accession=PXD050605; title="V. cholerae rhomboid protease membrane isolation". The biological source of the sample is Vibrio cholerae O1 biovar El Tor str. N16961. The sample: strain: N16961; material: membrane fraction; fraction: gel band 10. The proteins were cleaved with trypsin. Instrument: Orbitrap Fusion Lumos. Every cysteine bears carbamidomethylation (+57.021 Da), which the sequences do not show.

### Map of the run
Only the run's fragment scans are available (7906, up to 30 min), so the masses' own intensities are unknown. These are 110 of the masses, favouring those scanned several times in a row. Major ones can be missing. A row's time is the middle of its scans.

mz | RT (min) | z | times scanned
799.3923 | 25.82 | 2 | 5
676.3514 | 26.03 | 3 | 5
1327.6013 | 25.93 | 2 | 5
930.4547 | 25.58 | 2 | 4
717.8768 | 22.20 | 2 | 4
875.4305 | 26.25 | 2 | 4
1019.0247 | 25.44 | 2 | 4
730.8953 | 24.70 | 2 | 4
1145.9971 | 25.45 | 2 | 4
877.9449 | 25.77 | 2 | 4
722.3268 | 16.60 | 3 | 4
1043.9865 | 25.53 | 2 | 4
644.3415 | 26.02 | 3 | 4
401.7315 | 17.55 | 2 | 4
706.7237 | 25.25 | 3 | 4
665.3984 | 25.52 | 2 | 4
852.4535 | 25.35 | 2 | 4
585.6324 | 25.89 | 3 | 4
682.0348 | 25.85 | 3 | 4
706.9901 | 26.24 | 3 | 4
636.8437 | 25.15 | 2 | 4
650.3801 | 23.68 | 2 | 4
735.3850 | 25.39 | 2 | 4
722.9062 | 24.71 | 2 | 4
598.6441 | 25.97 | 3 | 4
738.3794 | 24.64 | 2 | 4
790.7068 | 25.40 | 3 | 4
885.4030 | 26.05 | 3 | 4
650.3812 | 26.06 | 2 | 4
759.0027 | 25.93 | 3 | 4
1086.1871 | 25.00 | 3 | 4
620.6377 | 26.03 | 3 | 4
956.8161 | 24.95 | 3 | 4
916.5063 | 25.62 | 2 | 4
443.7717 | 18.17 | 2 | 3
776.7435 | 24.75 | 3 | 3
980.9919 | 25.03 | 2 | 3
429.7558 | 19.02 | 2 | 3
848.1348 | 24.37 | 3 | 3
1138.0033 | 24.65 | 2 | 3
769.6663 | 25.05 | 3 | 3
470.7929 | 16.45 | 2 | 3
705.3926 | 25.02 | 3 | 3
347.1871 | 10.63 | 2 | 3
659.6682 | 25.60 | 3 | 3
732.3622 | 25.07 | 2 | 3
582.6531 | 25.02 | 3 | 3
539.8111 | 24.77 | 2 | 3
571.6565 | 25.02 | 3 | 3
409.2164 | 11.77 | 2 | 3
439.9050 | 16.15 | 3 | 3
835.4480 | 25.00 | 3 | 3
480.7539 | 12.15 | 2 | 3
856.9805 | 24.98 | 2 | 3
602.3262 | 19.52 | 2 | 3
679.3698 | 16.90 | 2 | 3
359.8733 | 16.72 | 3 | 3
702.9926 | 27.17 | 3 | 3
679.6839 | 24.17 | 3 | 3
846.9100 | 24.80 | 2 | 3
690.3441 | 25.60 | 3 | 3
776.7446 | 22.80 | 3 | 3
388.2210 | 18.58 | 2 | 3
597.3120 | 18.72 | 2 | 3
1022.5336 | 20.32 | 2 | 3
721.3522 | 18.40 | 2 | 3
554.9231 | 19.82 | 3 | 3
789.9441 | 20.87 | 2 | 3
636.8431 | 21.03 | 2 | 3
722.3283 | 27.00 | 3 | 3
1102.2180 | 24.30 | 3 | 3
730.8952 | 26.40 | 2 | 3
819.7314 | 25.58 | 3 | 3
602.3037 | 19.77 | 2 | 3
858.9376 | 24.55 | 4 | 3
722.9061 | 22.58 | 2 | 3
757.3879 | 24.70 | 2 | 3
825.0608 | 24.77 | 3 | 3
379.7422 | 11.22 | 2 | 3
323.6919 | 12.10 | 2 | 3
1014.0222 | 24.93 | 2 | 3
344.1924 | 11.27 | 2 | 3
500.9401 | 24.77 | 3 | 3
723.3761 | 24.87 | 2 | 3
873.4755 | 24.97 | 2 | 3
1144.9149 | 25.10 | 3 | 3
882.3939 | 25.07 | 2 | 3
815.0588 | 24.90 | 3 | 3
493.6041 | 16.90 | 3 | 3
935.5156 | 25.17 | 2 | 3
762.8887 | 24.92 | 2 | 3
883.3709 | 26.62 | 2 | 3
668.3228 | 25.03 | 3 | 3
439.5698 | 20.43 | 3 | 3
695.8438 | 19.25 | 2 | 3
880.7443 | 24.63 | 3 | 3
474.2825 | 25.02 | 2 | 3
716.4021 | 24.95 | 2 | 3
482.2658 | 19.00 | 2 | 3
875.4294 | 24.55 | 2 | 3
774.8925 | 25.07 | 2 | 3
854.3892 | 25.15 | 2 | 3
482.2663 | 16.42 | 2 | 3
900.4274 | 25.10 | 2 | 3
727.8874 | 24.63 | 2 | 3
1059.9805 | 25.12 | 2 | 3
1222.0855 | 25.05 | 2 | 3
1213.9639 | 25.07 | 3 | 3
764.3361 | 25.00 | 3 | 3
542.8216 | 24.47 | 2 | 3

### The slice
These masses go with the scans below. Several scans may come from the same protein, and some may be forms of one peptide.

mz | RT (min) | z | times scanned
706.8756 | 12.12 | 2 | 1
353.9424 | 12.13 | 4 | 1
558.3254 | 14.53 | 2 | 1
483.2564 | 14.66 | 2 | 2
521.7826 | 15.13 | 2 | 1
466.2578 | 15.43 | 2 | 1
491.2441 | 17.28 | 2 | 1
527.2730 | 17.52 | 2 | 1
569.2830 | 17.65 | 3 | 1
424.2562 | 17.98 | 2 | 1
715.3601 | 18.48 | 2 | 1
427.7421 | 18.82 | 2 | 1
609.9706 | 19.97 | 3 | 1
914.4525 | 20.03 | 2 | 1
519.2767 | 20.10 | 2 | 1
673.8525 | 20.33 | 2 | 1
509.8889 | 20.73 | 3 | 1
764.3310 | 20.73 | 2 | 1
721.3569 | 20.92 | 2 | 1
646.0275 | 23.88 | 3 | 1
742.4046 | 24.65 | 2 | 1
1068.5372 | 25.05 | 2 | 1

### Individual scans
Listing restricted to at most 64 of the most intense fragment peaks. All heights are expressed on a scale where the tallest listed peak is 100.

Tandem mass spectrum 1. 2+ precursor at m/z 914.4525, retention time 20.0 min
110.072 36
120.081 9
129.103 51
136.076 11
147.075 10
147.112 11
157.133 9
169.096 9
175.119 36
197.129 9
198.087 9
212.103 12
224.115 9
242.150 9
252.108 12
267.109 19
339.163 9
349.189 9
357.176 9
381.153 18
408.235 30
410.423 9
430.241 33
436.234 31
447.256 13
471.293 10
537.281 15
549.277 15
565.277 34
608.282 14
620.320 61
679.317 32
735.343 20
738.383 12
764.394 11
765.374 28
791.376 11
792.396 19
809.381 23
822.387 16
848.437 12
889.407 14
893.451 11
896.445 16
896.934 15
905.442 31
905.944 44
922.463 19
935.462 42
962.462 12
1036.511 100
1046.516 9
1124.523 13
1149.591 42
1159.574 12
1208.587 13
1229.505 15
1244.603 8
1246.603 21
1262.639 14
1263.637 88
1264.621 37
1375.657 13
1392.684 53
Matches:
#1 ALGGHENLTSIDACITR (confidence 0.99)
What each peak is:
110.072 36 Imm-H
120.081 9 n/a
129.103 51 n/a
136.076 11 n/a
147.075 10 n/a
147.112 11 n/a
157.133 9 a2
169.096 9 n/a
175.119 36 y1
197.129 9 n/a
198.087 9 n/a
212.103 12 n/a
224.115 9 n/a
242.150 9 b3
252.108 12 GGH internal
267.109 19 HE internal
339.163 9 n/a
349.189 9 n/a
357.176 9 ENL internal
381.153 18 HEN internal
408.235 30 a5
410.423 9 n/a
430.241 33 n/a
436.234 31 b5
447.256 13 n/a
471.293 10 n/a
537.281 15 a6
549.277 15 y4
565.277 34 b6
608.282 14 n/a
620.320 61 y5
679.317 32 b7
735.343 20 y6
738.383 12 n/a
764.394 11 n/a
765.374 28 y13^2
791.376 11 n/a
792.396 19 b8
809.381 23 n/a
822.387 16 y15^2
848.437 12 y7
889.407 14 n/a
893.451 11 b9
896.445 16 n/a
896.934 15 n/a
905.442 31 p-H2O^2
905.944 44 p-NH3^2
922.463 19 n/a
935.462 42 y8
962.462 12 b10-H2O
1036.511 100 y9
1046.516 9 n/a
1124.523 13 n/a
1149.591 42 y10
1159.574 12 n/a
1208.587 13 b12
1229.505 15 n/a
1244.603 8 n/a
1246.603 21 y11-NH3
1262.639 14 n/a
1263.637 88 y11
1264.621 37 n/a
1375.657 13 y12-NH3
1392.684 53 y12

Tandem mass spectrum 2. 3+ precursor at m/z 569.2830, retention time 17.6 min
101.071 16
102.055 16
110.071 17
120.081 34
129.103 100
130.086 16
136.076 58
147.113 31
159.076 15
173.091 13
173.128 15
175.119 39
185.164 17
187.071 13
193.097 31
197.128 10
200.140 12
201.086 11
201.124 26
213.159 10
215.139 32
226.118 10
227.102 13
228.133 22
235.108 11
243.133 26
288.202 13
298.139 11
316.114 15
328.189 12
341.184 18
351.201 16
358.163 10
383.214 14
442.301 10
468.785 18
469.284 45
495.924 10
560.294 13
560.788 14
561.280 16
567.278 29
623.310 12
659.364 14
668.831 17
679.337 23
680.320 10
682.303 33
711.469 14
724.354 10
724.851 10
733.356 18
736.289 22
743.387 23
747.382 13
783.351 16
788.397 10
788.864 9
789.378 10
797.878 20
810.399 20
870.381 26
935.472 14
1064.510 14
Matches:
#1 GYKDVYGIKDTDGFK (confidence 0.90)
What each peak is:
101.071 16 n/a
102.055 16 n/a
110.071 17 n/a
120.081 34 Imm-F
129.103 100 y1-H2O
130.086 16 y1-NH3
136.076 58 Imm-Y
147.113 31 y1
159.076 15 n/a
173.091 13 n/a
173.128 15 n/a
175.119 39 n/a
185.164 17 n/a
187.071 13 n/a
193.097 31 a2
197.128 10 n/a
200.140 12 n/a
201.086 11 n/a
201.124 26 n/a
213.159 10 n/a
215.139 32 n/a
226.118 10 n/a
227.102 13 n/a
228.133 22 n/a
235.108 11 n/a
243.133 26 n/a
288.202 13 n/a
298.139 11 n/a
316.114 15 n/a
328.189 12 n/a
341.184 18 n/a
351.201 16 y3
358.163 10 n/a
383.214 14 n/a
442.301 10 n/a
468.785 18 n/a
469.284 45 n/a
495.924 10 y13^3
560.294 13 n/a
560.788 14 n/a
561.280 16 b10-H2O^2
567.278 29 y5
623.310 12 n/a
659.364 14 n/a
668.831 17 n/a
679.337 23 y12^2
680.320 10 n/a
682.303 33 y6
711.469 14 n/a
724.354 10 n/a
724.851 10 n/a
733.356 18 n/a
736.289 22 n/a
743.387 23 y13^2
747.382 13 n/a
783.351 16 n/a
788.397 10 n/a
788.864 9 n/a
789.378 10 n/a
797.878 20 n/a
810.399 20 y7
870.381 26 n/a
935.472 14 n/a
1064.510 14 n/a

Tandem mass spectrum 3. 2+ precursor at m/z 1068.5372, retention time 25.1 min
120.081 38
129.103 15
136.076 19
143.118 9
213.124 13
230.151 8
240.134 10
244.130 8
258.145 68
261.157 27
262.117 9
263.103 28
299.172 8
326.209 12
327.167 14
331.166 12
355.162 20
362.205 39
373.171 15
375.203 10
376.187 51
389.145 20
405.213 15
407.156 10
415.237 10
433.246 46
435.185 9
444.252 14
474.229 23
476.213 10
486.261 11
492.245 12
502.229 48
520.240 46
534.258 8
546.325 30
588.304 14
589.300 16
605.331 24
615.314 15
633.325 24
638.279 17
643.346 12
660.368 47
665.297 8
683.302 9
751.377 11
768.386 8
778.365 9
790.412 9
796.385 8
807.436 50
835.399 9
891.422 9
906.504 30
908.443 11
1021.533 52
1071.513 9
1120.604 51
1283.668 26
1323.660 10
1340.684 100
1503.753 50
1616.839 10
Matches:
#1 SGIFDLYGYVDVFNLATNK (confidence 0.99)
What each peak is:
120.081 38 Imm-F
129.103 15 y1-H2O
136.076 19 Imm-Y
143.118 9 n/a
213.124 13 n/a
230.151 8 a3
240.134 10 b3-H2O
244.130 8 y2-NH3
258.145 68 b3
261.157 27 y2
262.117 9 FN internal
263.103 28 FD internal
299.172 8 NLA internal
326.209 12 n/a
327.167 14 n/a
331.166 12 n/a
355.162 20 n/a
362.205 39 y3
373.171 15 n/a
375.203 10 FNL internal
376.187 51 IFD internal
389.145 20 n/a
405.213 15 b4
407.156 10 n/a
415.237 10 n/a
433.246 46 y4
435.185 9 GYVD internal
444.252 14 n/a
474.229 23 n/a
476.213 10 DVFN internal
486.261 11 n/a
492.245 12 a5
502.229 48 b5-H2O
520.240 46 b5
534.258 8 n/a
546.325 30 y5
588.304 14 n/a
589.300 16 n/a
605.331 24 a6
615.314 15 b6-H2O
633.325 24 b6
638.279 17 n/a
643.346 12 y6-NH3
660.368 47 y6
665.297 8 n/a
683.302 9 n/a
751.377 11 n/a
768.386 8 n/a
778.365 9 n/a
790.412 9 y7-NH3
796.385 8 b7
807.436 50 y7
835.399 9 b8-H2O
891.422 9 n/a
906.504 30 y8
908.443 11 n/a
1021.533 52 y9
1071.513 9 n/a
1120.604 51 y10
1283.668 26 y11
1323.660 10 y12-NH3
1340.684 100 y12
1503.753 50 y13
1616.839 10 y14

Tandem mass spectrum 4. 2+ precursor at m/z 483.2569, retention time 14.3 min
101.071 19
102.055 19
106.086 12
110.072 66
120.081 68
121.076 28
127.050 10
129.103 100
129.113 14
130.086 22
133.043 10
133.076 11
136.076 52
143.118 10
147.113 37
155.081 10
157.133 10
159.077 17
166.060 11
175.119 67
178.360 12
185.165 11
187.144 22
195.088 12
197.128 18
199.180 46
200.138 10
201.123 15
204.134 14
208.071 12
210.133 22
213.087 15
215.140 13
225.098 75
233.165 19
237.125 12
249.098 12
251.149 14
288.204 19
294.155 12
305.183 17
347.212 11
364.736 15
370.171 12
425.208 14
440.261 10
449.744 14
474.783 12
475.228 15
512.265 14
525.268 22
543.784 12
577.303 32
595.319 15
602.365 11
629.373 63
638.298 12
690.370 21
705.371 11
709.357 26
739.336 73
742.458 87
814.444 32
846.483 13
Matches:
#1 LITYGENR (confidence 0.95)
What each peak is:
101.071 19 n/a
102.055 19 Imm-E
106.086 12 n/a
110.072 66 n/a
120.081 68 n/a
121.076 28 n/a
127.050 10 n/a
129.103 100 n/a
129.113 14 Imm-R
130.086 22 n/a
133.043 10 n/a
133.076 11 n/a
136.076 52 Imm-Y
143.118 10 n/a
147.113 37 n/a
155.081 10 n/a
157.133 10 n/a
159.077 17 n/a
166.060 11 n/a
175.119 67 y1
178.360 12 n/a
185.165 11 n/a
187.144 22 n/a
195.088 12 n/a
197.128 18 n/a
199.180 46 a2
200.138 10 n/a
201.123 15 n/a
204.134 14 n/a
208.071 12 n/a
210.133 22 n/a
213.087 15 n/a
215.140 13 n/a
225.098 75 n/a
233.165 19 n/a
237.125 12 n/a
249.098 12 n/a
251.149 14 n/a
288.204 19 n/a
294.155 12 n/a
305.183 17 n/a
347.212 11 n/a
364.736 15 n/a
370.171 12 y6^2
425.208 14 n/a
440.261 10 n/a
449.744 14 n/a
474.783 12 n/a
475.228 15 y4
512.265 14 n/a
525.268 22 n/a
543.784 12 n/a
577.303 32 n/a
595.319 15 n/a
602.365 11 n/a
629.373 63 n/a
638.298 12 y5
690.370 21 n/a
705.371 11 n/a
709.357 26 n/a
739.336 73 y6
742.458 87 n/a
814.444 32 n/a
846.483 13 n/a

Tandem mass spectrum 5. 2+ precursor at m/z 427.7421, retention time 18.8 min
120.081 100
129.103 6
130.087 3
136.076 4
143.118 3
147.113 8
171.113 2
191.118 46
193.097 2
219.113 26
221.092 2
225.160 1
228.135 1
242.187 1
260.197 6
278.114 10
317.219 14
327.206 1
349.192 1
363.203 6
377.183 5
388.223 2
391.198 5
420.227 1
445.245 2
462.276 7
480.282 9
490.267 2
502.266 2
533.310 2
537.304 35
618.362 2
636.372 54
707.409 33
Matches:
#1 FAVGYGLK (confidence 0.99)
What each peak is:
120.081 100 Imm-F
129.103 6 y1-H2O
130.087 3 y1-NH3
136.076 4 Imm-Y
143.118 3 AV-CO internal
147.113 8 y1
171.113 2 AV internal
191.118 46 a2
193.097 2 GY-CO internal
219.113 26 b2
221.092 2 GY internal
225.160 1 n/a
228.135 1 AVG internal
242.187 1 y2-H2O
260.197 6 y2
278.114 10 GYG internal
317.219 14 y3
327.206 1 n/a
349.192 1 n/a
363.203 6 n/a
377.183 5 VGYG internal
388.223 2 n/a
391.198 5 AVGY internal
420.227 1 n/a
445.245 2 n/a
462.276 7 n/a
480.282 9 y4
490.267 2 n/a
502.266 2 n/a
533.310 2 n/a
537.304 35 y5
618.362 2 n/a
636.372 54 y6
707.409 33 y7

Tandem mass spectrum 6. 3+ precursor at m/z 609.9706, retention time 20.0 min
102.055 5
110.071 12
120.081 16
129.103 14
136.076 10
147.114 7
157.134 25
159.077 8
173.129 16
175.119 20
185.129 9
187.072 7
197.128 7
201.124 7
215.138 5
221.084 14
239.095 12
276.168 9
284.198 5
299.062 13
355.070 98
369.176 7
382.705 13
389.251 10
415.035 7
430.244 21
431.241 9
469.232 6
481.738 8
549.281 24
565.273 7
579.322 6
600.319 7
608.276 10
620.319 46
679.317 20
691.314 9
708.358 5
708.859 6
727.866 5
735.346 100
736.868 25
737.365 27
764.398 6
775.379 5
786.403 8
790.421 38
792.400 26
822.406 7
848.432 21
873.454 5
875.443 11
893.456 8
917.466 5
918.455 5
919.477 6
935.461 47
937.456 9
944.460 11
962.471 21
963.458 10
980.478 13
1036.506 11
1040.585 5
The same neutral mass as scan 1, in a different charge state and at about the same time. Shared peaks include that scan's b9, y1, y4, y5, y6, y7, y8 and y9.
Matches:
#1 ALGGHENLTSIDACITR (confidence 0.99)
What each peak is:
102.055 5 Imm-E
110.071 12 Imm-H
120.081 16 n/a
129.103 14 n/a
136.076 10 n/a
147.114 7 n/a
157.134 25 a2
159.077 8 DA-CO internal
173.129 16 SI-CO internal
175.119 20 y1
185.129 9 b2
187.072 7 DA internal
197.128 7 LT-H2O internal
201.124 7 SI internal
215.138 5 LT internal
221.084 14 n/a
239.095 12 n/a
276.168 9 y2
284.198 5 n/a
299.062 13 n/a
355.070 98 n/a
369.176 7 n/a
382.705 13 n/a
389.251 10 y3
415.035 7 n/a
430.244 21 n/a
431.241 9 n/a
469.232 6 n/a
481.738 8 b10-H2O^2
549.281 24 y4
565.273 7 b6
579.322 6 n/a
600.319 7 n/a
608.276 10 n/a
620.319 46 y5
679.317 20 b7
691.314 9 n/a
708.358 5 n/a
708.859 6 n/a
727.866 5 n/a
735.346 100 y6
736.868 25 n/a
737.365 27 n/a
764.398 6 n/a
775.379 5 b8-NH3
786.403 8 n/a
790.421 38 n/a
792.400 26 b8
822.406 7 n/a
848.432 21 y7
873.454 5 n/a
875.443 11 b9-H2O
893.456 8 b9
917.466 5 n/a
918.455 5 n/a
919.477 6 n/a
935.461 47 y8
937.456 9 n/a
944.460 11 n/a
962.471 21 b10-H2O
963.458 10 b10-NH3
980.478 13 b10
1036.506 11 y9
1040.585 5 n/a

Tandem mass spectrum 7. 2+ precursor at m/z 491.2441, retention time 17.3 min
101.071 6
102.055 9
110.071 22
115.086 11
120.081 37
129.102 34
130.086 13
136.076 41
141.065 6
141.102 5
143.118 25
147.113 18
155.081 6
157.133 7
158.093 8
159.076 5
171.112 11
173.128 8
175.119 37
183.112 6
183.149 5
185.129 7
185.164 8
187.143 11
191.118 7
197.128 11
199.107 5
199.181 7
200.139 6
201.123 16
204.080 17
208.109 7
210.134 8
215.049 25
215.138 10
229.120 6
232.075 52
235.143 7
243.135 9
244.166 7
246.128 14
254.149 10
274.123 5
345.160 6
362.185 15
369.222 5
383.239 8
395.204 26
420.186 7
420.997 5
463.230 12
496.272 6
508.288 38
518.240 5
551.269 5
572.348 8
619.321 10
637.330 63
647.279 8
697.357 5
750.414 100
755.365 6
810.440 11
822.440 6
Matches:
#1 ACIEIGYR (confidence 0.99)
What each peak is:
101.071 6 n/a
102.055 9 Imm-E
110.071 22 n/a
115.086 11 n/a
120.081 37 n/a
129.102 34 n/a
130.086 13 n/a
136.076 41 Imm-Y
141.065 6 n/a
141.102 5 n/a
143.118 25 IG-CO internal
147.113 18 n/a
155.081 6 n/a
157.133 7 n/a
158.093 8 y1-NH3
159.076 5 n/a
171.112 11 IG internal
173.128 8 n/a
175.119 37 y1
183.112 6 n/a
183.149 5 n/a
185.129 7 n/a
185.164 8 n/a
187.143 11 n/a
191.118 7 n/a
197.128 11 n/a
199.107 5 n/a
199.181 7 n/a
200.139 6 n/a
201.123 16 n/a
204.080 17 a2
208.109 7 n/a
210.134 8 n/a
215.049 25 n/a
215.138 10 IE-CO internal
229.120 6 n/a
232.075 52 b2
235.143 7 n/a
243.135 9 IE internal
244.166 7 n/a
246.128 14 CI-CO internal
254.149 10 n/a
274.123 5 CI internal
345.160 6 b3
362.185 15 n/a
369.222 5 n/a
383.239 8 n/a
395.204 26 y3
420.186 7 n/a
420.997 5 n/a
463.230 12 n/a
496.272 6 n/a
508.288 38 y4
518.240 5 n/a
551.269 5 n/a
572.348 8 n/a
619.321 10 y5-H2O
637.330 63 y5
647.279 8 n/a
697.357 5 n/a
750.414 100 y6
755.365 6 n/a
810.440 11 n/a
822.440 6 n/a

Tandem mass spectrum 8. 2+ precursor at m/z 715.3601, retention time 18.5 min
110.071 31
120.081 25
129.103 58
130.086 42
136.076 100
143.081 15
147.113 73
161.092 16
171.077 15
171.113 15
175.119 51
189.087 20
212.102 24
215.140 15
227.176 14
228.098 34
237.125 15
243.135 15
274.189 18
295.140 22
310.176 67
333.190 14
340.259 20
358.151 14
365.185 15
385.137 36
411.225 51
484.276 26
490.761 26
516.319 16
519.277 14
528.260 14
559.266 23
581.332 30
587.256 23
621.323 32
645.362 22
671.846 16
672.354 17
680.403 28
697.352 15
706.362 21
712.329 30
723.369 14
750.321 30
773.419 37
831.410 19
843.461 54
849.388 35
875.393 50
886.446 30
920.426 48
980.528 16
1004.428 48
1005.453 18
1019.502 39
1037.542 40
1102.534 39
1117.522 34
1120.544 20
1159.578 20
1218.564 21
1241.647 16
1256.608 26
Matches:
#1 STGFGHYVAVTYK (confidence 0.90)
What each peak is:
110.071 31 Imm-H
120.081 25 Imm-F
129.103 58 y1-H2O
130.086 42 y1-NH3
136.076 100 Imm-Y
143.081 15 n/a
147.113 73 y1
161.092 16 a2
171.077 15 b2-H2O
171.113 15 VA internal
175.119 51 n/a
189.087 20 b2
212.102 24 n/a
215.140 15 n/a
227.176 14 n/a
228.098 34 b3-H2O
237.125 15 n/a
243.135 15 n/a
274.189 18 n/a
295.140 22 n/a
310.176 67 y2
333.190 14 n/a
340.259 20 n/a
358.151 14 GHY internal
365.185 15 n/a
385.137 36 n/a
411.225 51 y3
484.276 26 n/a
490.761 26 y8^2
516.319 16 n/a
519.277 14 y9^2
528.260 14 n/a
559.266 23 a6
581.332 30 y5
587.256 23 b6
621.323 32 y11^2
645.362 22 n/a
671.846 16 y12^2
672.354 17 y12^2+i
680.403 28 y6
697.352 15 n/a
706.362 21 p-H2O^2
712.329 30 n/a
723.369 14 n/a
750.321 30 b7
773.419 37 n/a
831.410 19 n/a
843.461 54 y7
849.388 35 b8
875.393 50 n/a
886.446 30 n/a
920.426 48 b9
980.528 16 y8
1004.428 48 n/a
1005.453 18 n/a
1019.502 39 b10
1037.542 40 y9
1102.534 39 b11-H2O
1117.522 34 n/a
1120.544 20 b11
1159.578 20 n/a
1218.564 21 n/a
1241.647 16 y11
1256.608 26 n/a

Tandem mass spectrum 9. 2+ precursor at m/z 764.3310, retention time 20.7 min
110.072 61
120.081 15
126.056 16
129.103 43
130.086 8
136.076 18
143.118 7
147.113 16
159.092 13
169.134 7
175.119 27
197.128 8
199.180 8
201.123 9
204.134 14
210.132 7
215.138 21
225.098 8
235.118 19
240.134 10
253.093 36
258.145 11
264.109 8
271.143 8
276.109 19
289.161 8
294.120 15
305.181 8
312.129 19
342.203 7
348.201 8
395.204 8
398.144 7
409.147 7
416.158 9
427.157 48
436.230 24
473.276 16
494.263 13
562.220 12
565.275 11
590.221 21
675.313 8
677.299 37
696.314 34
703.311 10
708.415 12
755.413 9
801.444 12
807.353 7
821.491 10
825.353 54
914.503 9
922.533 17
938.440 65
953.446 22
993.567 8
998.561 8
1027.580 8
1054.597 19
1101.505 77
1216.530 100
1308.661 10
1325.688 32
Matches:
#1 SSHDYLEMEFGGR (confidence 0.99)
What each peak is:
110.072 61 Imm-H
120.081 15 Imm-F
126.056 16 n/a
129.103 43 n/a
130.086 8 n/a
136.076 18 Imm-Y
143.118 7 n/a
147.113 16 n/a
159.092 13 n/a
169.134 7 n/a
175.119 27 y1
197.128 8 n/a
199.180 8 n/a
201.123 9 n/a
204.134 14 n/a
210.132 7 n/a
215.138 21 n/a
225.098 8 SH internal
235.118 19 n/a
240.134 10 n/a
253.093 36 HD internal
258.145 11 n/a
264.109 8 n/a
271.143 8 n/a
276.109 19 n/a
289.161 8 y3
294.120 15 b3-H2O
305.181 8 n/a
312.129 19 b3
342.203 7 n/a
348.201 8 n/a
395.204 8 n/a
398.144 7 n/a
409.147 7 b4-H2O
416.158 9 HDY internal
427.157 48 b4
436.230 24 y4
473.276 16 n/a
494.263 13 n/a
562.220 12 n/a
565.275 11 y5
590.221 21 b5
675.313 8 a6
677.299 37 y11^2
696.314 34 y6
703.311 10 b6
708.415 12 n/a
755.413 9 n/a
801.444 12 n/a
807.353 7 y7-H2O
821.491 10 n/a
825.353 54 y7
914.503 9 n/a
922.533 17 n/a
938.440 65 y8
953.446 22 n/a
993.567 8 n/a
998.561 8 n/a
1027.580 8 n/a
1054.597 19 n/a
1101.505 77 y9
1216.530 100 y10
1308.661 10 n/a
1325.688 32 n/a

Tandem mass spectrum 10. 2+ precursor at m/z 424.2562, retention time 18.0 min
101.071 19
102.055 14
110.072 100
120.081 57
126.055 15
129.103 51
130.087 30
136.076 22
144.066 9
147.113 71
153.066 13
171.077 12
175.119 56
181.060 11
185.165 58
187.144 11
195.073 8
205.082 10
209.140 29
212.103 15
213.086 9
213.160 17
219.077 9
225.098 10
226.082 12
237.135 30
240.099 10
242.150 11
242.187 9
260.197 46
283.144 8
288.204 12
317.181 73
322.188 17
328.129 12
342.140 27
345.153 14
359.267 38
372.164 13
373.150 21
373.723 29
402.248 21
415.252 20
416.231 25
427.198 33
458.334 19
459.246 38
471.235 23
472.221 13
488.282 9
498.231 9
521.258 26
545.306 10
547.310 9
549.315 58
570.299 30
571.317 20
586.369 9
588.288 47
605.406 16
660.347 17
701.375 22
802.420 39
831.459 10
Matches:
#1 QNFVVLK (confidence 0.99)
What each peak is:
101.071 19 a1
102.055 14 n/a
110.072 100 n/a
120.081 57 Imm-F
126.055 15 n/a
129.103 51 y1-H2O
130.087 30 y1-NH3
136.076 22 n/a
144.066 9 n/a
147.113 71 y1
153.066 13 n/a
171.077 12 n/a
175.119 56 n/a
181.060 11 n/a
185.165 58 n/a
187.144 11 n/a
195.073 8 n/a
205.082 10 n/a
209.140 29 n/a
212.103 15 n/a
213.086 9 n/a
213.160 17 n/a
219.077 9 n/a
225.098 10 b2-H2O
226.082 12 b2-NH3
237.135 30 n/a
240.099 10 n/a
242.150 11 n/a
242.187 9 y2-H2O
260.197 46 y2
283.144 8 n/a
288.204 12 n/a
317.181 73 n/a
322.188 17 n/a
328.129 12 n/a
342.140 27 n/a
345.153 14 n/a
359.267 38 y3
372.164 13 b3-H2O
373.150 21 b3-NH3
373.723 29 n/a
402.248 21 n/a
415.252 20 p-H2O^2
416.231 25 n/a
427.198 33 n/a
458.334 19 y4
459.246 38 n/a
471.235 23 b4-H2O
472.221 13 b4-NH3
488.282 9 n/a
498.231 9 n/a
521.258 26 n/a
545.306 10 n/a
547.310 9 n/a
549.315 58 n/a
570.299 30 b5-H2O
571.317 20 n/a
586.369 9 n/a
588.288 47 n/a
605.406 16 y5
660.347 17 n/a
701.375 22 n/a
802.420 39 n/a
831.459 10 n/a
Another precursor seems to contribute: VLQETIEHFR (3+), giving 175.119 y1; 213.160 b2; 322.188 y2; 459.246 y3; 588.288 y4; 701.375 y5; 802.420 y6

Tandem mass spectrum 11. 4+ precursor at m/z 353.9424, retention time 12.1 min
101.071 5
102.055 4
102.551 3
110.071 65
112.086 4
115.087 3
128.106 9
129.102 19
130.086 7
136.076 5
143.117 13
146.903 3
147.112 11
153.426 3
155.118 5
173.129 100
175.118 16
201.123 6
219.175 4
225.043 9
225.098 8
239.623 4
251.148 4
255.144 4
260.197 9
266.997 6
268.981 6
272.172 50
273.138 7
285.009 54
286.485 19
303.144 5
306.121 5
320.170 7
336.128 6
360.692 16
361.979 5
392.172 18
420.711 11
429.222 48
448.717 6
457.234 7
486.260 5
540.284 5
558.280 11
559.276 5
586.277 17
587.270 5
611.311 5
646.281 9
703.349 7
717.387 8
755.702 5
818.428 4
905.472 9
Matches:
#1 TVAVHSTADRDLK (confidence 0.99)
What each peak is:
101.071 5 n/a
102.055 4 n/a
102.551 3 n/a
110.071 65 Imm-H
112.086 4 Imm-R-NH3
115.087 3 n/a
128.106 9 n/a
129.102 19 y1-H2O
130.086 7 y1-NH3
136.076 5 n/a
143.117 13 n/a
146.903 3 n/a
147.112 11 y1
153.426 3 n/a
155.118 5 n/a
173.129 100 a2
175.118 16 n/a
201.123 6 b2
219.175 4 n/a
225.043 9 n/a
225.098 8 n/a
239.623 4 n/a
251.148 4 n/a
255.144 4 n/a
260.197 9 y2
266.997 6 n/a
268.981 6 n/a
272.172 50 n/a
273.138 7 n/a
285.009 54 n/a
286.485 19 n/a
303.144 5 n/a
306.121 5 n/a
320.170 7 n/a
336.128 6 n/a
360.692 16 n/a
361.979 5 n/a
392.172 18 n/a
420.711 11 n/a
429.222 48 n/a
448.717 6 n/a
457.234 7 n/a
486.260 5 n/a
540.284 5 n/a
558.280 11 n/a
559.276 5 n/a
586.277 17 n/a
587.270 5 n/a
611.311 5 n/a
646.281 9 n/a
703.349 7 n/a
717.387 8 y6
755.702 5 n/a
818.428 4 y7
905.472 9 y8

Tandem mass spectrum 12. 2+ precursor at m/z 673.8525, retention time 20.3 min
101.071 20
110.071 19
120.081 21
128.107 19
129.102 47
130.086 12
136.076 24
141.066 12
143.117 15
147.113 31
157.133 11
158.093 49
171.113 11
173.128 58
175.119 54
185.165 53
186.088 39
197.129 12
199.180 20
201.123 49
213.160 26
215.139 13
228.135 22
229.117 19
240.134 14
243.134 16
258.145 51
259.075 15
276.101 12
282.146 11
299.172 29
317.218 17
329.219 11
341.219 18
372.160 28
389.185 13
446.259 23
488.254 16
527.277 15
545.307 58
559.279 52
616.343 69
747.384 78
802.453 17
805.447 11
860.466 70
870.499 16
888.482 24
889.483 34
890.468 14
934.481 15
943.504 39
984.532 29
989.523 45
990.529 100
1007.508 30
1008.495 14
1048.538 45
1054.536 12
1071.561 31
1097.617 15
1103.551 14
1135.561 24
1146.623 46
Matches:
#1 NALNEM[+15.9949]IVEGIK (confidence 0.99)
What each peak is:
101.071 20 n/a
110.071 19 n/a
120.081 21 n/a
128.107 19 n/a
129.102 47 y1-H2O
130.086 12 y1-NH3
136.076 24 n/a
141.066 12 n/a
143.117 15 n/a
147.113 31 y1
157.133 11 n/a
158.093 49 a2
171.113 11 n/a
173.128 58 n/a
175.119 54 n/a
185.165 53 n/a
186.088 39 b2
197.129 12 n/a
199.180 20 n/a
201.123 49 n/a
213.160 26 n/a
215.139 13 n/a
228.135 22 n/a
229.117 19 n/a
240.134 14 n/a
243.134 16 n/a
258.145 51 n/a
259.075 15 n/a
276.101 12 n/a
282.146 11 b3-NH3
299.172 29 b3
317.218 17 y3
329.219 11 n/a
341.219 18 n/a
372.160 28 n/a
389.185 13 n/a
446.259 23 y4
488.254 16 n/a
527.277 15 n/a
545.307 58 n/a
559.279 52 n/a
616.343 69 n/a
747.384 78 n/a
802.453 17 n/a
805.447 11 y7
860.466 70 n/a
870.499 16 y8-CH4SO
888.482 24 n/a
889.483 34 n/a
890.468 14 n/a
934.481 15 y8
943.504 39 n/a
984.532 29 y9-CH4SO
989.523 45 n/a
990.529 100 n/a
1007.508 30 n/a
1008.495 14 n/a
1048.538 45 y9
1054.536 12 n/a
1071.561 31 n/a
1097.617 15 y10-CH4SO
1103.551 14 n/a
1135.561 24 n/a
1146.623 46 n/a
Another precursor seems to contribute: IVQMLM[+15.9949]AGAIER (2+), giving 175.119 y1; 213.160 b2; 341.219 b3; 545.307 y5; 616.343 y6; 1007.508 y9; 1135.561 y10

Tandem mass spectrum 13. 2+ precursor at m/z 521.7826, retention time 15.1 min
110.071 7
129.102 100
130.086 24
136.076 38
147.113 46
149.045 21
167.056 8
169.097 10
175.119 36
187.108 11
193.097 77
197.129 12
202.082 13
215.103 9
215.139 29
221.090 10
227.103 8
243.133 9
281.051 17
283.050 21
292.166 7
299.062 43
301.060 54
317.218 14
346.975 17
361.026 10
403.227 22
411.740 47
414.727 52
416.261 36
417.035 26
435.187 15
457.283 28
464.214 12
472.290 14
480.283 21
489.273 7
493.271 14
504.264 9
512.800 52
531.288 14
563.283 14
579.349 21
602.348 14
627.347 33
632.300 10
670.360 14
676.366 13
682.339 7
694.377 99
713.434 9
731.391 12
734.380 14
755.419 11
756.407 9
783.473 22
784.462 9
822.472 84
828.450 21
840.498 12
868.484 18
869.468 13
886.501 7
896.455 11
Matches:
#1 GYKDVYGIK (confidence 0.99)
What each peak is:
110.071 7 n/a
129.102 100 y1-H2O
130.086 24 y1-NH3
136.076 38 Imm-Y
147.113 46 y1
149.045 21 n/a
167.056 8 n/a
169.097 10 n/a
175.119 36 n/a
187.108 11 n/a
193.097 77 a2
197.129 12 n/a
202.082 13 n/a
215.103 9 n/a
215.139 29 n/a
221.090 10 b2
227.103 8 n/a
243.133 9 n/a
281.051 17 n/a
283.050 21 n/a
292.166 7 n/a
299.062 43 n/a
301.060 54 n/a
317.218 14 y3
346.975 17 n/a
361.026 10 n/a
403.227 22 y7-NH3^2
411.740 47 y7^2
414.727 52 n/a
416.261 36 n/a
417.035 26 n/a
435.187 15 DVYG internal
457.283 28 n/a
464.214 12 b4
472.290 14 n/a
480.283 21 y4
489.273 7 n/a
493.271 14 y8^2
504.264 9 n/a
512.800 52 n/a
531.288 14 n/a
563.283 14 b5
579.349 21 y5
602.348 14 n/a
627.347 33 n/a
632.300 10 n/a
670.360 14 n/a
676.366 13 y6-H2O
682.339 7 n/a
694.377 99 y6
713.434 9 n/a
731.391 12 n/a
734.380 14 n/a
755.419 11 n/a
756.407 9 n/a
783.473 22 n/a
784.462 9 n/a
822.472 84 y7
828.450 21 n/a
840.498 12 n/a
868.484 18 n/a
869.468 13 n/a
886.501 7 n/a
896.455 11 b8

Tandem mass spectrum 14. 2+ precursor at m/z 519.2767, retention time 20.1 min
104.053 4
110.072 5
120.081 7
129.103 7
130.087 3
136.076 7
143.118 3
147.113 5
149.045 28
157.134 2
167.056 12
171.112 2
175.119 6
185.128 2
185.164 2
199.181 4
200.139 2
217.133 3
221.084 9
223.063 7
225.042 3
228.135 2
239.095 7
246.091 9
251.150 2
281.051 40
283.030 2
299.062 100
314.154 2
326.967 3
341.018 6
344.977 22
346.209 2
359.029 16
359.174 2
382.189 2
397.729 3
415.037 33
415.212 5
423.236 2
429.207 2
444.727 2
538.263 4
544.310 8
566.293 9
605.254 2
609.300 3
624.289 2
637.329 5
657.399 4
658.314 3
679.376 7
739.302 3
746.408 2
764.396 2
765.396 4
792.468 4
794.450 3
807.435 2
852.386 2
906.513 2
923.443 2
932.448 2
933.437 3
Matches:
#1 MNILGYAQK (confidence 0.90)
What each peak is:
104.053 4 Imm-M
110.072 5 n/a
120.081 7 n/a
129.103 7 y1-H2O
130.087 3 y1-NH3
136.076 7 Imm-Y
143.118 3 n/a
147.113 5 y1
149.045 28 n/a
157.134 2 n/a
167.056 12 n/a
171.112 2 n/a
175.119 6 n/a
185.128 2 n/a
185.164 2 n/a
199.181 4 n/a
200.139 2 n/a
217.133 3 n/a
221.084 9 n/a
223.063 7 n/a
225.042 3 n/a
228.135 2 n/a
239.095 7 n/a
246.091 9 b2
251.150 2 n/a
281.051 40 n/a
283.030 2 n/a
299.062 100 n/a
314.154 2 n/a
326.967 3 n/a
341.018 6 n/a
344.977 22 n/a
346.209 2 y3
359.029 16 n/a
359.174 2 b3
382.189 2 n/a
397.729 3 n/a
415.037 33 n/a
415.212 5 n/a
423.236 2 n/a
429.207 2 n/a
444.727 2 n/a
538.263 4 n/a
544.310 8 n/a
566.293 9 y5
605.254 2 n/a
609.300 3 n/a
624.289 2 n/a
637.329 5 n/a
657.399 4 n/a
658.314 3 n/a
679.376 7 y6
739.302 3 n/a
746.408 2 n/a
764.396 2 n/a
765.396 4 n/a
792.468 4 y7
794.450 3 n/a
807.435 2 n/a
852.386 2 n/a
906.513 2 y8
923.443 2 n/a
932.448 2 n/a
933.437 3 n/a
Another precursor seems to contribute: NDGLVDFTR (2+), giving 175.119 y1; 423.236 y3; 538.263 y4; 637.329 y5; 807.435 y7

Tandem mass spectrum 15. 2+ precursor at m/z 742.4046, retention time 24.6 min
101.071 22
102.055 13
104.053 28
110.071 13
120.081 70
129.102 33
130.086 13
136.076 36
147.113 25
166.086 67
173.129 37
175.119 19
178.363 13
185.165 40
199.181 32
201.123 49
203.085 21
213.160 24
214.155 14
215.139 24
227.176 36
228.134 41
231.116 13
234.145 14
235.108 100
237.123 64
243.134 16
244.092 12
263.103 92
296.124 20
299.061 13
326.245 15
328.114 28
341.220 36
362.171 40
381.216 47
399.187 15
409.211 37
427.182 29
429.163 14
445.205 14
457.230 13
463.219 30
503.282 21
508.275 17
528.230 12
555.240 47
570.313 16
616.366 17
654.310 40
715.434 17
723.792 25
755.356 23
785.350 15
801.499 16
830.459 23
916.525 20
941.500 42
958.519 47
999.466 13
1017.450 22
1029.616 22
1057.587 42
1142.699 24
Matches:
#1 EPSLVQDVLDQLK (confidence 0.99)
What each peak is:
101.071 22 Imm-Q
102.055 13 a1
104.053 28 n/a
110.071 13 n/a
120.081 70 n/a
129.102 33 y1-H2O
130.086 13 y1-NH3
136.076 36 n/a
147.113 25 y1
166.086 67 n/a
173.129 37 n/a
175.119 19 n/a
178.363 13 n/a
185.165 40 n/a
199.181 32 n/a
201.123 49 n/a
203.085 21 n/a
213.160 24 n/a
214.155 14 n/a
215.139 24 n/a
227.176 36 n/a
228.134 41 n/a
231.116 13 n/a
234.145 14 n/a
235.108 100 n/a
237.123 64 n/a
243.134 16 n/a
244.092 12 n/a
263.103 92 n/a
296.124 20 b3-H2O
299.061 13 n/a
326.245 15 n/a
328.114 28 n/a
341.220 36 n/a
362.171 40 n/a
381.216 47 n/a
399.187 15 n/a
409.211 37 b4-H2O
427.182 29 n/a
429.163 14 n/a
445.205 14 n/a
457.230 13 n/a
463.219 30 n/a
503.282 21 y4
508.275 17 b5-H2O
528.230 12 n/a
555.240 47 n/a
570.313 16 n/a
616.366 17 y5
654.310 40 n/a
715.434 17 y6
723.792 25 n/a
755.356 23 n/a
785.350 15 n/a
801.499 16 n/a
830.459 23 y7
916.525 20 n/a
941.500 42 y8-NH3
958.519 47 y8
999.466 13 n/a
1017.450 22 n/a
1029.616 22 n/a
1057.587 42 y9
1142.699 24 n/a

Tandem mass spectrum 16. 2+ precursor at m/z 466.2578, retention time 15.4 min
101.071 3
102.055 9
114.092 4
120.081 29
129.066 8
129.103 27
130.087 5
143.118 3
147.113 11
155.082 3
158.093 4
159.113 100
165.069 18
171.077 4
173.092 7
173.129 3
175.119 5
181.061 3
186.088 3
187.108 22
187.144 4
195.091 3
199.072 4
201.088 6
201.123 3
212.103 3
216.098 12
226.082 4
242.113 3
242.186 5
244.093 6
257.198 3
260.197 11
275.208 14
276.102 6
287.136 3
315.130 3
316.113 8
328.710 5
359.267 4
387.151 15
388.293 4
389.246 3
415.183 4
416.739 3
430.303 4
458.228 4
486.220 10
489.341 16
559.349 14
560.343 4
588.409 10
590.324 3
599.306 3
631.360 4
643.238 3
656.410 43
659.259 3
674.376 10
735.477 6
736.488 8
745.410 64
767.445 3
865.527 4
Matches:
#1 SVADEAVLK (confidence 0.99)
What each peak is:
101.071 3 n/a
102.055 9 Imm-E
114.092 4 n/a
120.081 29 n/a
129.066 8 n/a
129.103 27 y1-H2O
130.087 5 y1-NH3
143.118 3 n/a
147.113 11 y1
155.082 3 n/a
158.093 4 n/a
159.113 100 a2
165.069 18 n/a
171.077 4 n/a
173.092 7 n/a
173.129 3 n/a
175.119 5 n/a
181.061 3 n/a
186.088 3 n/a
187.108 22 b2
187.144 4 n/a
195.091 3 n/a
199.072 4 n/a
201.088 6 n/a
201.123 3 n/a
212.103 3 n/a
216.098 12 n/a
226.082 4 n/a
242.113 3 n/a
242.186 5 y2-H2O
244.093 6 n/a
257.198 3 n/a
260.197 11 y2
275.208 14 n/a
276.102 6 n/a
287.136 3 n/a
315.130 3 n/a
316.113 8 ADE internal
328.710 5 n/a
359.267 4 y3
387.151 15 ADEA internal
388.293 4 n/a
389.246 3 n/a
415.183 4 VADE internal
416.739 3 n/a
430.303 4 y4
458.228 4 n/a
486.220 10 n/a
489.341 16 n/a
559.349 14 y5
560.343 4 n/a
588.409 10 n/a
590.324 3 n/a
599.306 3 n/a
631.360 4 n/a
643.238 3 n/a
656.410 43 n/a
659.259 3 n/a
674.376 10 y6
735.477 6 n/a
736.488 8 n/a
745.410 64 y7
767.445 3 n/a
865.527 4 n/a
Another precursor seems to contribute: TNAENEFVTIKK (3+), giving 216.098 b2; 275.208 y2; 287.136 b3; 388.293 y3; 489.341 y4; 588.409 y5; 735.477 y6

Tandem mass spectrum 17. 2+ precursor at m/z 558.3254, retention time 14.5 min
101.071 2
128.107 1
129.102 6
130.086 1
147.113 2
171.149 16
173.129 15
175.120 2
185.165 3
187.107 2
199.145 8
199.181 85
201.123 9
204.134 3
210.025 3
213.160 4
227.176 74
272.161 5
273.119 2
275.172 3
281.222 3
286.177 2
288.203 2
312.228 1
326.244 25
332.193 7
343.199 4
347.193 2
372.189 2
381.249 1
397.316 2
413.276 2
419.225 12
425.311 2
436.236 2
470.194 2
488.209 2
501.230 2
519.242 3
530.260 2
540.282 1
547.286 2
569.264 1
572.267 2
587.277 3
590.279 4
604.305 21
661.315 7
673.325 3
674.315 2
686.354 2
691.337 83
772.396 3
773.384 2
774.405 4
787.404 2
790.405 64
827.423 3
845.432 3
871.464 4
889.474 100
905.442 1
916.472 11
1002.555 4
Matches:
#1 LIVVSGQSGAGK (confidence 0.99)
What each peak is:
101.071 2 Imm-Q
128.107 1 n/a
129.102 6 y1-H2O
130.086 1 y1-NH3
147.113 2 y1
171.149 16 VV-CO internal
173.129 15 n/a
175.120 2 n/a
185.165 3 IV-CO internal
187.107 2 y2-NH3
199.145 8 VV internal
199.181 85 a2
201.123 9 n/a
204.134 3 y2
210.025 3 n/a
213.160 4 IV internal
227.176 74 b2
272.161 5 n/a
273.119 2 SGQ internal
275.172 3 y3
281.222 3 n/a
286.177 2 VVS internal
288.203 2 n/a
312.228 1 IVV internal
326.244 25 b3
332.193 7 y4
343.199 4 VVSG internal
347.193 2 n/a
372.189 2 VSGQ internal
381.249 1 n/a
397.316 2 a4
413.276 2 n/a
419.225 12 y5
425.311 2 b4
436.236 2 y10-H2O^2
470.194 2 n/a
488.209 2 n/a
501.230 2 n/a
519.242 3 n/a
530.260 2 y6-NH3
540.282 1 n/a
547.286 2 y6
569.264 1 n/a
572.267 2 n/a
587.277 3 y7-NH3
590.279 4 n/a
604.305 21 y7
661.315 7 n/a
673.325 3 y8-H2O
674.315 2 y8-NH3
686.354 2 n/a
691.337 83 y8
772.396 3 y9-H2O
773.384 2 y9-NH3
774.405 4 n/a
787.404 2 n/a
790.405 64 y9
827.423 3 n/a
845.432 3 n/a
871.464 4 y10-H2O
889.474 100 y10
905.442 1 n/a
916.472 11 n/a
1002.555 4 y11

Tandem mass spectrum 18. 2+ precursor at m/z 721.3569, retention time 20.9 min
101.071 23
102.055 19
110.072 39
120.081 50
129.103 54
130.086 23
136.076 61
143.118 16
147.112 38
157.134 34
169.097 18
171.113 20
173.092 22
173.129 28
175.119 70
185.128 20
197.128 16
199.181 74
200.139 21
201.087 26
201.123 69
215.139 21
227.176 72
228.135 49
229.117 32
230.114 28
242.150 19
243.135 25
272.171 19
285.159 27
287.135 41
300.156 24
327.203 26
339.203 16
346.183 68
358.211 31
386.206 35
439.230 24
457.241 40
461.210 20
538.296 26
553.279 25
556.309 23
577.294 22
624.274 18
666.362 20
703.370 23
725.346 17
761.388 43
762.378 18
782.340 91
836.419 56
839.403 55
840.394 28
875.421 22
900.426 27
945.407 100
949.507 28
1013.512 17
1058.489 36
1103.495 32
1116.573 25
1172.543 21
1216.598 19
Matches:
#1 VGLNLYGTYDGNR (confidence 0.99)
What each peak is:
101.071 23 n/a
102.055 19 n/a
110.072 39 n/a
120.081 50 n/a
129.103 54 a2
130.086 23 n/a
136.076 61 Imm-Y
143.118 16 n/a
147.112 38 n/a
157.134 34 n/a
169.097 18 n/a
171.113 20 n/a
173.092 22 n/a
173.129 28 n/a
175.119 70 y1
185.128 20 n/a
197.128 16 n/a
199.181 74 n/a
200.139 21 n/a
201.087 26 n/a
201.123 69 n/a
215.139 21 n/a
227.176 72 n/a
228.135 49 n/a
229.117 32 n/a
230.114 28 n/a
242.150 19 n/a
243.135 25 n/a
272.171 19 n/a
285.159 27 n/a
287.135 41 n/a
300.156 24 n/a
327.203 26 n/a
339.203 16 n/a
346.183 68 y3
358.211 31 n/a
386.206 35 n/a
439.230 24 n/a
457.241 40 n/a
461.210 20 y4
538.296 26 n/a
553.279 25 n/a
556.309 23 n/a
577.294 22 n/a
624.274 18 y5
666.362 20 n/a
703.370 23 n/a
725.346 17 n/a
761.388 43 n/a
762.378 18 n/a
782.340 91 y7
836.419 56 n/a
839.403 55 n/a
840.394 28 n/a
875.421 22 n/a
900.426 27 n/a
945.407 100 y8
949.507 28 n/a
1013.512 17 n/a
1058.489 36 y9
1103.495 32 n/a
1116.573 25 n/a
1172.543 21 y10
1216.598 19 n/a

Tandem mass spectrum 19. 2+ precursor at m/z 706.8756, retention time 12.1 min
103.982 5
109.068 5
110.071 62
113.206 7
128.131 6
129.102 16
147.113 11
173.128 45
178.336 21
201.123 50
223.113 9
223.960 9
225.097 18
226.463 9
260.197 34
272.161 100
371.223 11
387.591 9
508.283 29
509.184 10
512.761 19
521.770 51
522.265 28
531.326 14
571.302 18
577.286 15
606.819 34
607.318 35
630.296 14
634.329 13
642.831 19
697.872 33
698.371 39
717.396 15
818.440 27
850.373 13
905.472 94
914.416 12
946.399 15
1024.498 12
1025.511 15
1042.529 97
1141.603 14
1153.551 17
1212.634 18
The same neutral mass as scan 11, in a different charge state and at about the same time. The peaks in common include that scan's b2, y1, y2, y6, y7 and y8.
Matches:
#1 TVAVHSTADRDLK (confidence 0.99)
What each peak is:
103.982 5 n/a
109.068 5 n/a
110.071 62 Imm-H
113.206 7 n/a
128.131 6 n/a
129.102 16 y1-H2O
147.113 11 y1
173.128 45 a2
178.336 21 n/a
201.123 50 b2
223.113 9 n/a
223.960 9 n/a
225.097 18 HS internal
226.463 9 n/a
260.197 34 y2
272.161 100 b3
371.223 11 b4
387.591 9 n/a
508.283 29 b5
509.184 10 n/a
512.761 19 y9-H2O^2
521.770 51 y9^2
522.265 28 n/a
531.326 14 y4
571.302 18 y10^2
577.286 15 b11^2
606.819 34 y11^2
607.318 35 y11^2+i
630.296 14 n/a
634.329 13 n/a
642.831 19 n/a
697.872 33 p-H2O^2
698.371 39 p-NH3^2
717.396 15 y6
818.440 27 y7
850.373 13 n/a
905.472 94 y8
914.416 12 n/a
946.399 15 n/a
1024.498 12 n/a
1025.511 15 y9-NH3
1042.529 97 y9
1141.603 14 y10
1153.551 17 b11
1212.634 18 y11

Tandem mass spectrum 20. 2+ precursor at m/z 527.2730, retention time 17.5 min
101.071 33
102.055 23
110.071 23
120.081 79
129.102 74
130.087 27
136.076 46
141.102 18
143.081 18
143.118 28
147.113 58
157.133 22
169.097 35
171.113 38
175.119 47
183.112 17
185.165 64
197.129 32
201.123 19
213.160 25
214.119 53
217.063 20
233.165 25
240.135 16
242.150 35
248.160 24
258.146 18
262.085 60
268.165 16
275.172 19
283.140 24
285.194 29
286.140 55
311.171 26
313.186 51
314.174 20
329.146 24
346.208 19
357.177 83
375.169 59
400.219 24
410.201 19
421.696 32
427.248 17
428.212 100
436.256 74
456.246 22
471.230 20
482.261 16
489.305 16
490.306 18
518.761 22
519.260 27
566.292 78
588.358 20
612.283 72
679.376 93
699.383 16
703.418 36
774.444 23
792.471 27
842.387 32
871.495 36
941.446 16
Against scan 14, this peptide measures about 15.99 Da heavier. Recurring here: scan 14's y1, y3, y5 and y6. Moved by the same mass: that scan's b2 to 262.085, b3 to 375.169.
Matches:
#1 M[+15.9949]NILGYAQK (confidence 0.99)
What each peak is:
101.071 33 Imm-Q
102.055 23 n/a
110.071 23 n/a
120.081 79 n/a
129.102 74 y1-H2O
130.087 27 y1-NH3
136.076 46 Imm-Y
141.102 18 n/a
143.081 18 n/a
143.118 28 n/a
147.113 58 y1
157.133 22 n/a
169.097 35 n/a
171.113 38 n/a
175.119 47 n/a
183.112 17 n/a
185.165 64 n/a
197.129 32 n/a
201.123 19 n/a
213.160 25 n/a
214.119 53 n/a
217.063 20 n/a
233.165 25 n/a
240.135 16 n/a
242.150 35 n/a
248.160 24 n/a
258.146 18 y2-NH3
262.085 60 b2
268.165 16 n/a
275.172 19 y2
283.140 24 n/a
285.194 29 n/a
286.140 55 n/a
311.171 26 b3-CH4SO
313.186 51 n/a
314.174 20 n/a
329.146 24 n/a
346.208 19 y3
357.177 83 n/a
375.169 59 b3
400.219 24 n/a
410.201 19 n/a
421.696 32 n/a
427.248 17 n/a
428.212 100 n/a
436.256 74 n/a
456.246 22 n/a
471.230 20 b4-NH3
482.261 16 n/a
489.305 16 n/a
490.306 18 n/a
518.761 22 p-NH3^2
519.260 27 p-NH3^2+i
566.292 78 y5
588.358 20 n/a
612.283 72 n/a
679.376 93 y6
699.383 16 n/a
703.418 36 n/a
774.444 23 n/a
792.471 27 n/a
842.387 32 n/a
871.495 36 n/a
941.446 16 n/a

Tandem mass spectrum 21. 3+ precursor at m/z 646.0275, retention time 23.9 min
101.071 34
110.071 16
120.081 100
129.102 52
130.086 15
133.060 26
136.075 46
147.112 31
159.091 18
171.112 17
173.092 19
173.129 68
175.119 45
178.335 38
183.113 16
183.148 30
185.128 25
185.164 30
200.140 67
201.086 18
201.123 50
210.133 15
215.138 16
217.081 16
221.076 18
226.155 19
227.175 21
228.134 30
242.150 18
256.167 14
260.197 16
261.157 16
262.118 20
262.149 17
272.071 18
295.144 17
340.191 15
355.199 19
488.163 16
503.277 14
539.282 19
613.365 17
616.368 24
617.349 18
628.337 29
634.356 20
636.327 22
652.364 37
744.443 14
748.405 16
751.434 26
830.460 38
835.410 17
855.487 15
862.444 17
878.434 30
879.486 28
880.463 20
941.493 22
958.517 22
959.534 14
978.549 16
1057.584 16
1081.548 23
Compared with scan 15, the neutral mass is about 452.27 Da heavier. The peaks in common include that scan's y1, y4, y5, y7, y8 and y9.
Matches:
#1 NLPKEPSLVQDVLDQLK (confidence 0.99)
What each peak is:
101.071 34 Imm-Q
110.071 16 n/a
120.081 100 n/a
129.102 52 y1-H2O
130.086 15 y1-NH3
133.060 26 n/a
136.075 46 n/a
147.112 31 y1
159.091 18 n/a
171.112 17 n/a
173.092 19 n/a
173.129 68 n/a
175.119 45 n/a
178.335 38 n/a
183.113 16 n/a
183.148 30 n/a
185.128 25 n/a
185.164 30 n/a
200.140 67 a2
201.086 18 n/a
201.123 50 n/a
210.133 15 n/a
215.138 16 n/a
217.081 16 n/a
221.076 18 n/a
226.155 19 n/a
227.175 21 n/a
228.134 30 b2
242.150 18 n/a
256.167 14 n/a
260.197 16 y2
261.157 16 n/a
262.118 20 n/a
262.149 17 n/a
272.071 18 n/a
295.144 17 n/a
340.191 15 b6^2
355.199 19 PKE internal
488.163 16 n/a
503.277 14 y4
539.282 19 PKEPS internal
613.365 17 n/a
616.368 24 y5
617.349 18 n/a
628.337 29 n/a
634.356 20 n/a
636.327 22 n/a
652.364 37 PKEPSL internal
744.443 14 n/a
748.405 16 b7-H2O
751.434 26 n/a
830.460 38 y7
835.410 17 n/a
855.487 15 n/a
862.444 17 n/a
878.434 30 n/a
879.486 28 b8
880.463 20 n/a
941.493 22 y8-NH3
958.517 22 y8
959.534 14 n/a
978.549 16 b9
1057.584 16 y9
1081.548 23 n/a

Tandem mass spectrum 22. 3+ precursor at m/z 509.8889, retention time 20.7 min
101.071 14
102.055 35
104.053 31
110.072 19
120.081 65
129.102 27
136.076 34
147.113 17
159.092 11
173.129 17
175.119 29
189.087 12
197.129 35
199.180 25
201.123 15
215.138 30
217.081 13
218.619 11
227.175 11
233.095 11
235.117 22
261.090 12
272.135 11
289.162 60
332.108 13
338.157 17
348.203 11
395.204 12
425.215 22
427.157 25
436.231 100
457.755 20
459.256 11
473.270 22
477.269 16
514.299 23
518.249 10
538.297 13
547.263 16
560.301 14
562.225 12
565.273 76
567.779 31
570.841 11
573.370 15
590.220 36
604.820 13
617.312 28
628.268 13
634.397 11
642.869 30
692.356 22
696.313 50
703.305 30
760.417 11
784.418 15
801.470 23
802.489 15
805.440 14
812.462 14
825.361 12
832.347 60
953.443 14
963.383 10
Same neutral mass as scan 9, in a different charge state and at about the same time. Recurring here: scan 9's b5, b6, y1, y3, y4, y5, y6 and y7.
Matches:
#1 SSHDYLEMEFGGR (confidence 0.99)
What each peak is:
101.071 14 n/a
102.055 35 Imm-E
104.053 31 Imm-M
110.072 19 Imm-H
120.081 65 Imm-F
129.102 27 n/a
136.076 34 Imm-Y
147.113 17 n/a
159.092 11 n/a
173.129 17 n/a
175.119 29 y1
189.087 12 n/a
197.129 35 n/a
199.180 25 n/a
201.123 15 n/a
215.138 30 n/a
217.081 13 n/a
218.619 11 y4^2
227.175 11 n/a
233.095 11 EM-CO internal
235.117 22 n/a
261.090 12 EM internal
272.135 11 y3-NH3
289.162 60 y3
332.108 13 n/a
338.157 17 n/a
348.203 11 n/a
395.204 12 n/a
425.215 22 n/a
427.157 25 b4
436.231 100 y4
457.755 20 n/a
459.256 11 n/a
473.270 22 n/a
477.269 16 n/a
514.299 23 n/a
518.249 10 n/a
538.297 13 n/a
547.263 16 y5-H2O
560.301 14 n/a
562.225 12 a5
565.273 76 y5
567.779 31 n/a
570.841 11 n/a
573.370 15 n/a
590.220 36 b5
604.820 13 n/a
617.312 28 n/a
628.268 13 n/a
634.397 11 n/a
642.869 30 n/a
692.356 22 n/a
696.313 50 y6
703.305 30 b6
760.417 11 n/a
784.418 15 n/a
801.470 23 n/a
802.489 15 n/a
805.440 14 n/a
812.462 14 n/a
825.361 12 y7
832.347 60 b7
953.443 14 n/a
963.383 10 b8

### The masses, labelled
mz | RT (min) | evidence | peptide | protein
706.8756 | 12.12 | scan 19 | TVAVHSTADRDLK | Biotin carboxylase (Q9KV62)
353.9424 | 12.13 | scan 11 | TVAVHSTADRDLK | Biotin carboxylase (Q9KV62)
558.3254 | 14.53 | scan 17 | LIVVSGQSGAGK | VC_2532 (or a close relative)
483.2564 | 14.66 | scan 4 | LITYGENR | Biotin carboxylase (Q9KV62)
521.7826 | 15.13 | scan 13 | GYKDVYGIK | Outer membrane protein OmpK (Q9KPR1)
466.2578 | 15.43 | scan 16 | SVADEAVLK | PTS system, N-acetylglucosamine-specific IIABC component (Q9KTA8)
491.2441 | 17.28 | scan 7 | ACIEIGYR | Biotin carboxylase (Q9KV62)
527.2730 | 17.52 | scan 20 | M[+15.9949]NILGYAQK | PTS system, N-acetylglucosamine-specific IIABC component (Q9KTA8)
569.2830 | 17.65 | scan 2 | GYKDVYGIKDTDGFK | Outer membrane protein OmpK (Q9KPR1)
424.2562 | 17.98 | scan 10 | QNFVVLK | fbpC
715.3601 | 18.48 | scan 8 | STGFGHYVAVTYK | Outer membrane protein OmpK (Q9KPR1)
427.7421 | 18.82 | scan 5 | FAVGYGLK | Outer membrane protein OmpK (Q9KPR1)
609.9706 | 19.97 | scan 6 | ALGGHENLTSIDACITR | PTS system, N-acetylglucosamine-specific IIABC component (Q9KTA8)
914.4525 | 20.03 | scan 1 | ALGGHENLTSIDACITR | PTS system, N-acetylglucosamine-specific IIABC component (Q9KTA8)
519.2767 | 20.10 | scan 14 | MNILGYAQK | PTS system, N-acetylglucosamine-specific IIABC component (Q9KTA8)
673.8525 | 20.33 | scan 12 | NALNEM[+15.9949]IVEGIK | Biotin carboxylase (Q9KV62)
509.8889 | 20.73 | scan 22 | SSHDYLEMEFGGR | Outer membrane protein OmpK (Q9KPR1)
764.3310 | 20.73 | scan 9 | SSHDYLEMEFGGR | Outer membrane protein OmpK (Q9KPR1)
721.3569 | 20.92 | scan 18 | VGLNLYGTYDGNR | Outer membrane protein OmpK (Q9KPR1)
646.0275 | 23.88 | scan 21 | NLPKEPSLVQDVLDQLK | VC_2532 (or a close relative)
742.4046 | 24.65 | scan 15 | EPSLVQDVLDQLK | VC_2532 (or a close relative)
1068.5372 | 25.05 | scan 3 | SGIFDLYGYVDVFNLATNK | Outer membrane protein OmpK (Q9KPR1)

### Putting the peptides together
- Scans 1, 6, 14, 16 and 20: 3 peptides of PTS system, N-acetylglucosamine-specific IIABC component (VC_0995, Q9KTA8). These scans cover residues 1-9, 445-461 and 470-478 of its 523 residues.
- Scans 2, 3, 5, 8, 9, 13, 18 and 22: 7 peptides of Outer membrane protein OmpK (VC_2305, Q9KPR1). These scans cover residues 81-112, 187-199 and 260-295 of its 296 residues.
- Scans 4, 7, 11, 12 and 19: 4 peptides of Biotin carboxylase (VC_0295, Q9KV62). These scans cover residues 28-40, 263-270, 388-395 and 404-415 of its 447 residues.
- Scans 15, 17 and 21: 3 peptides of Nucleotide-binding protein VC_2532 (VC_2532, Q9KP47). These scans cover residues 3-14 and 59-75 of its 286 residues. Each could also come from a close relative.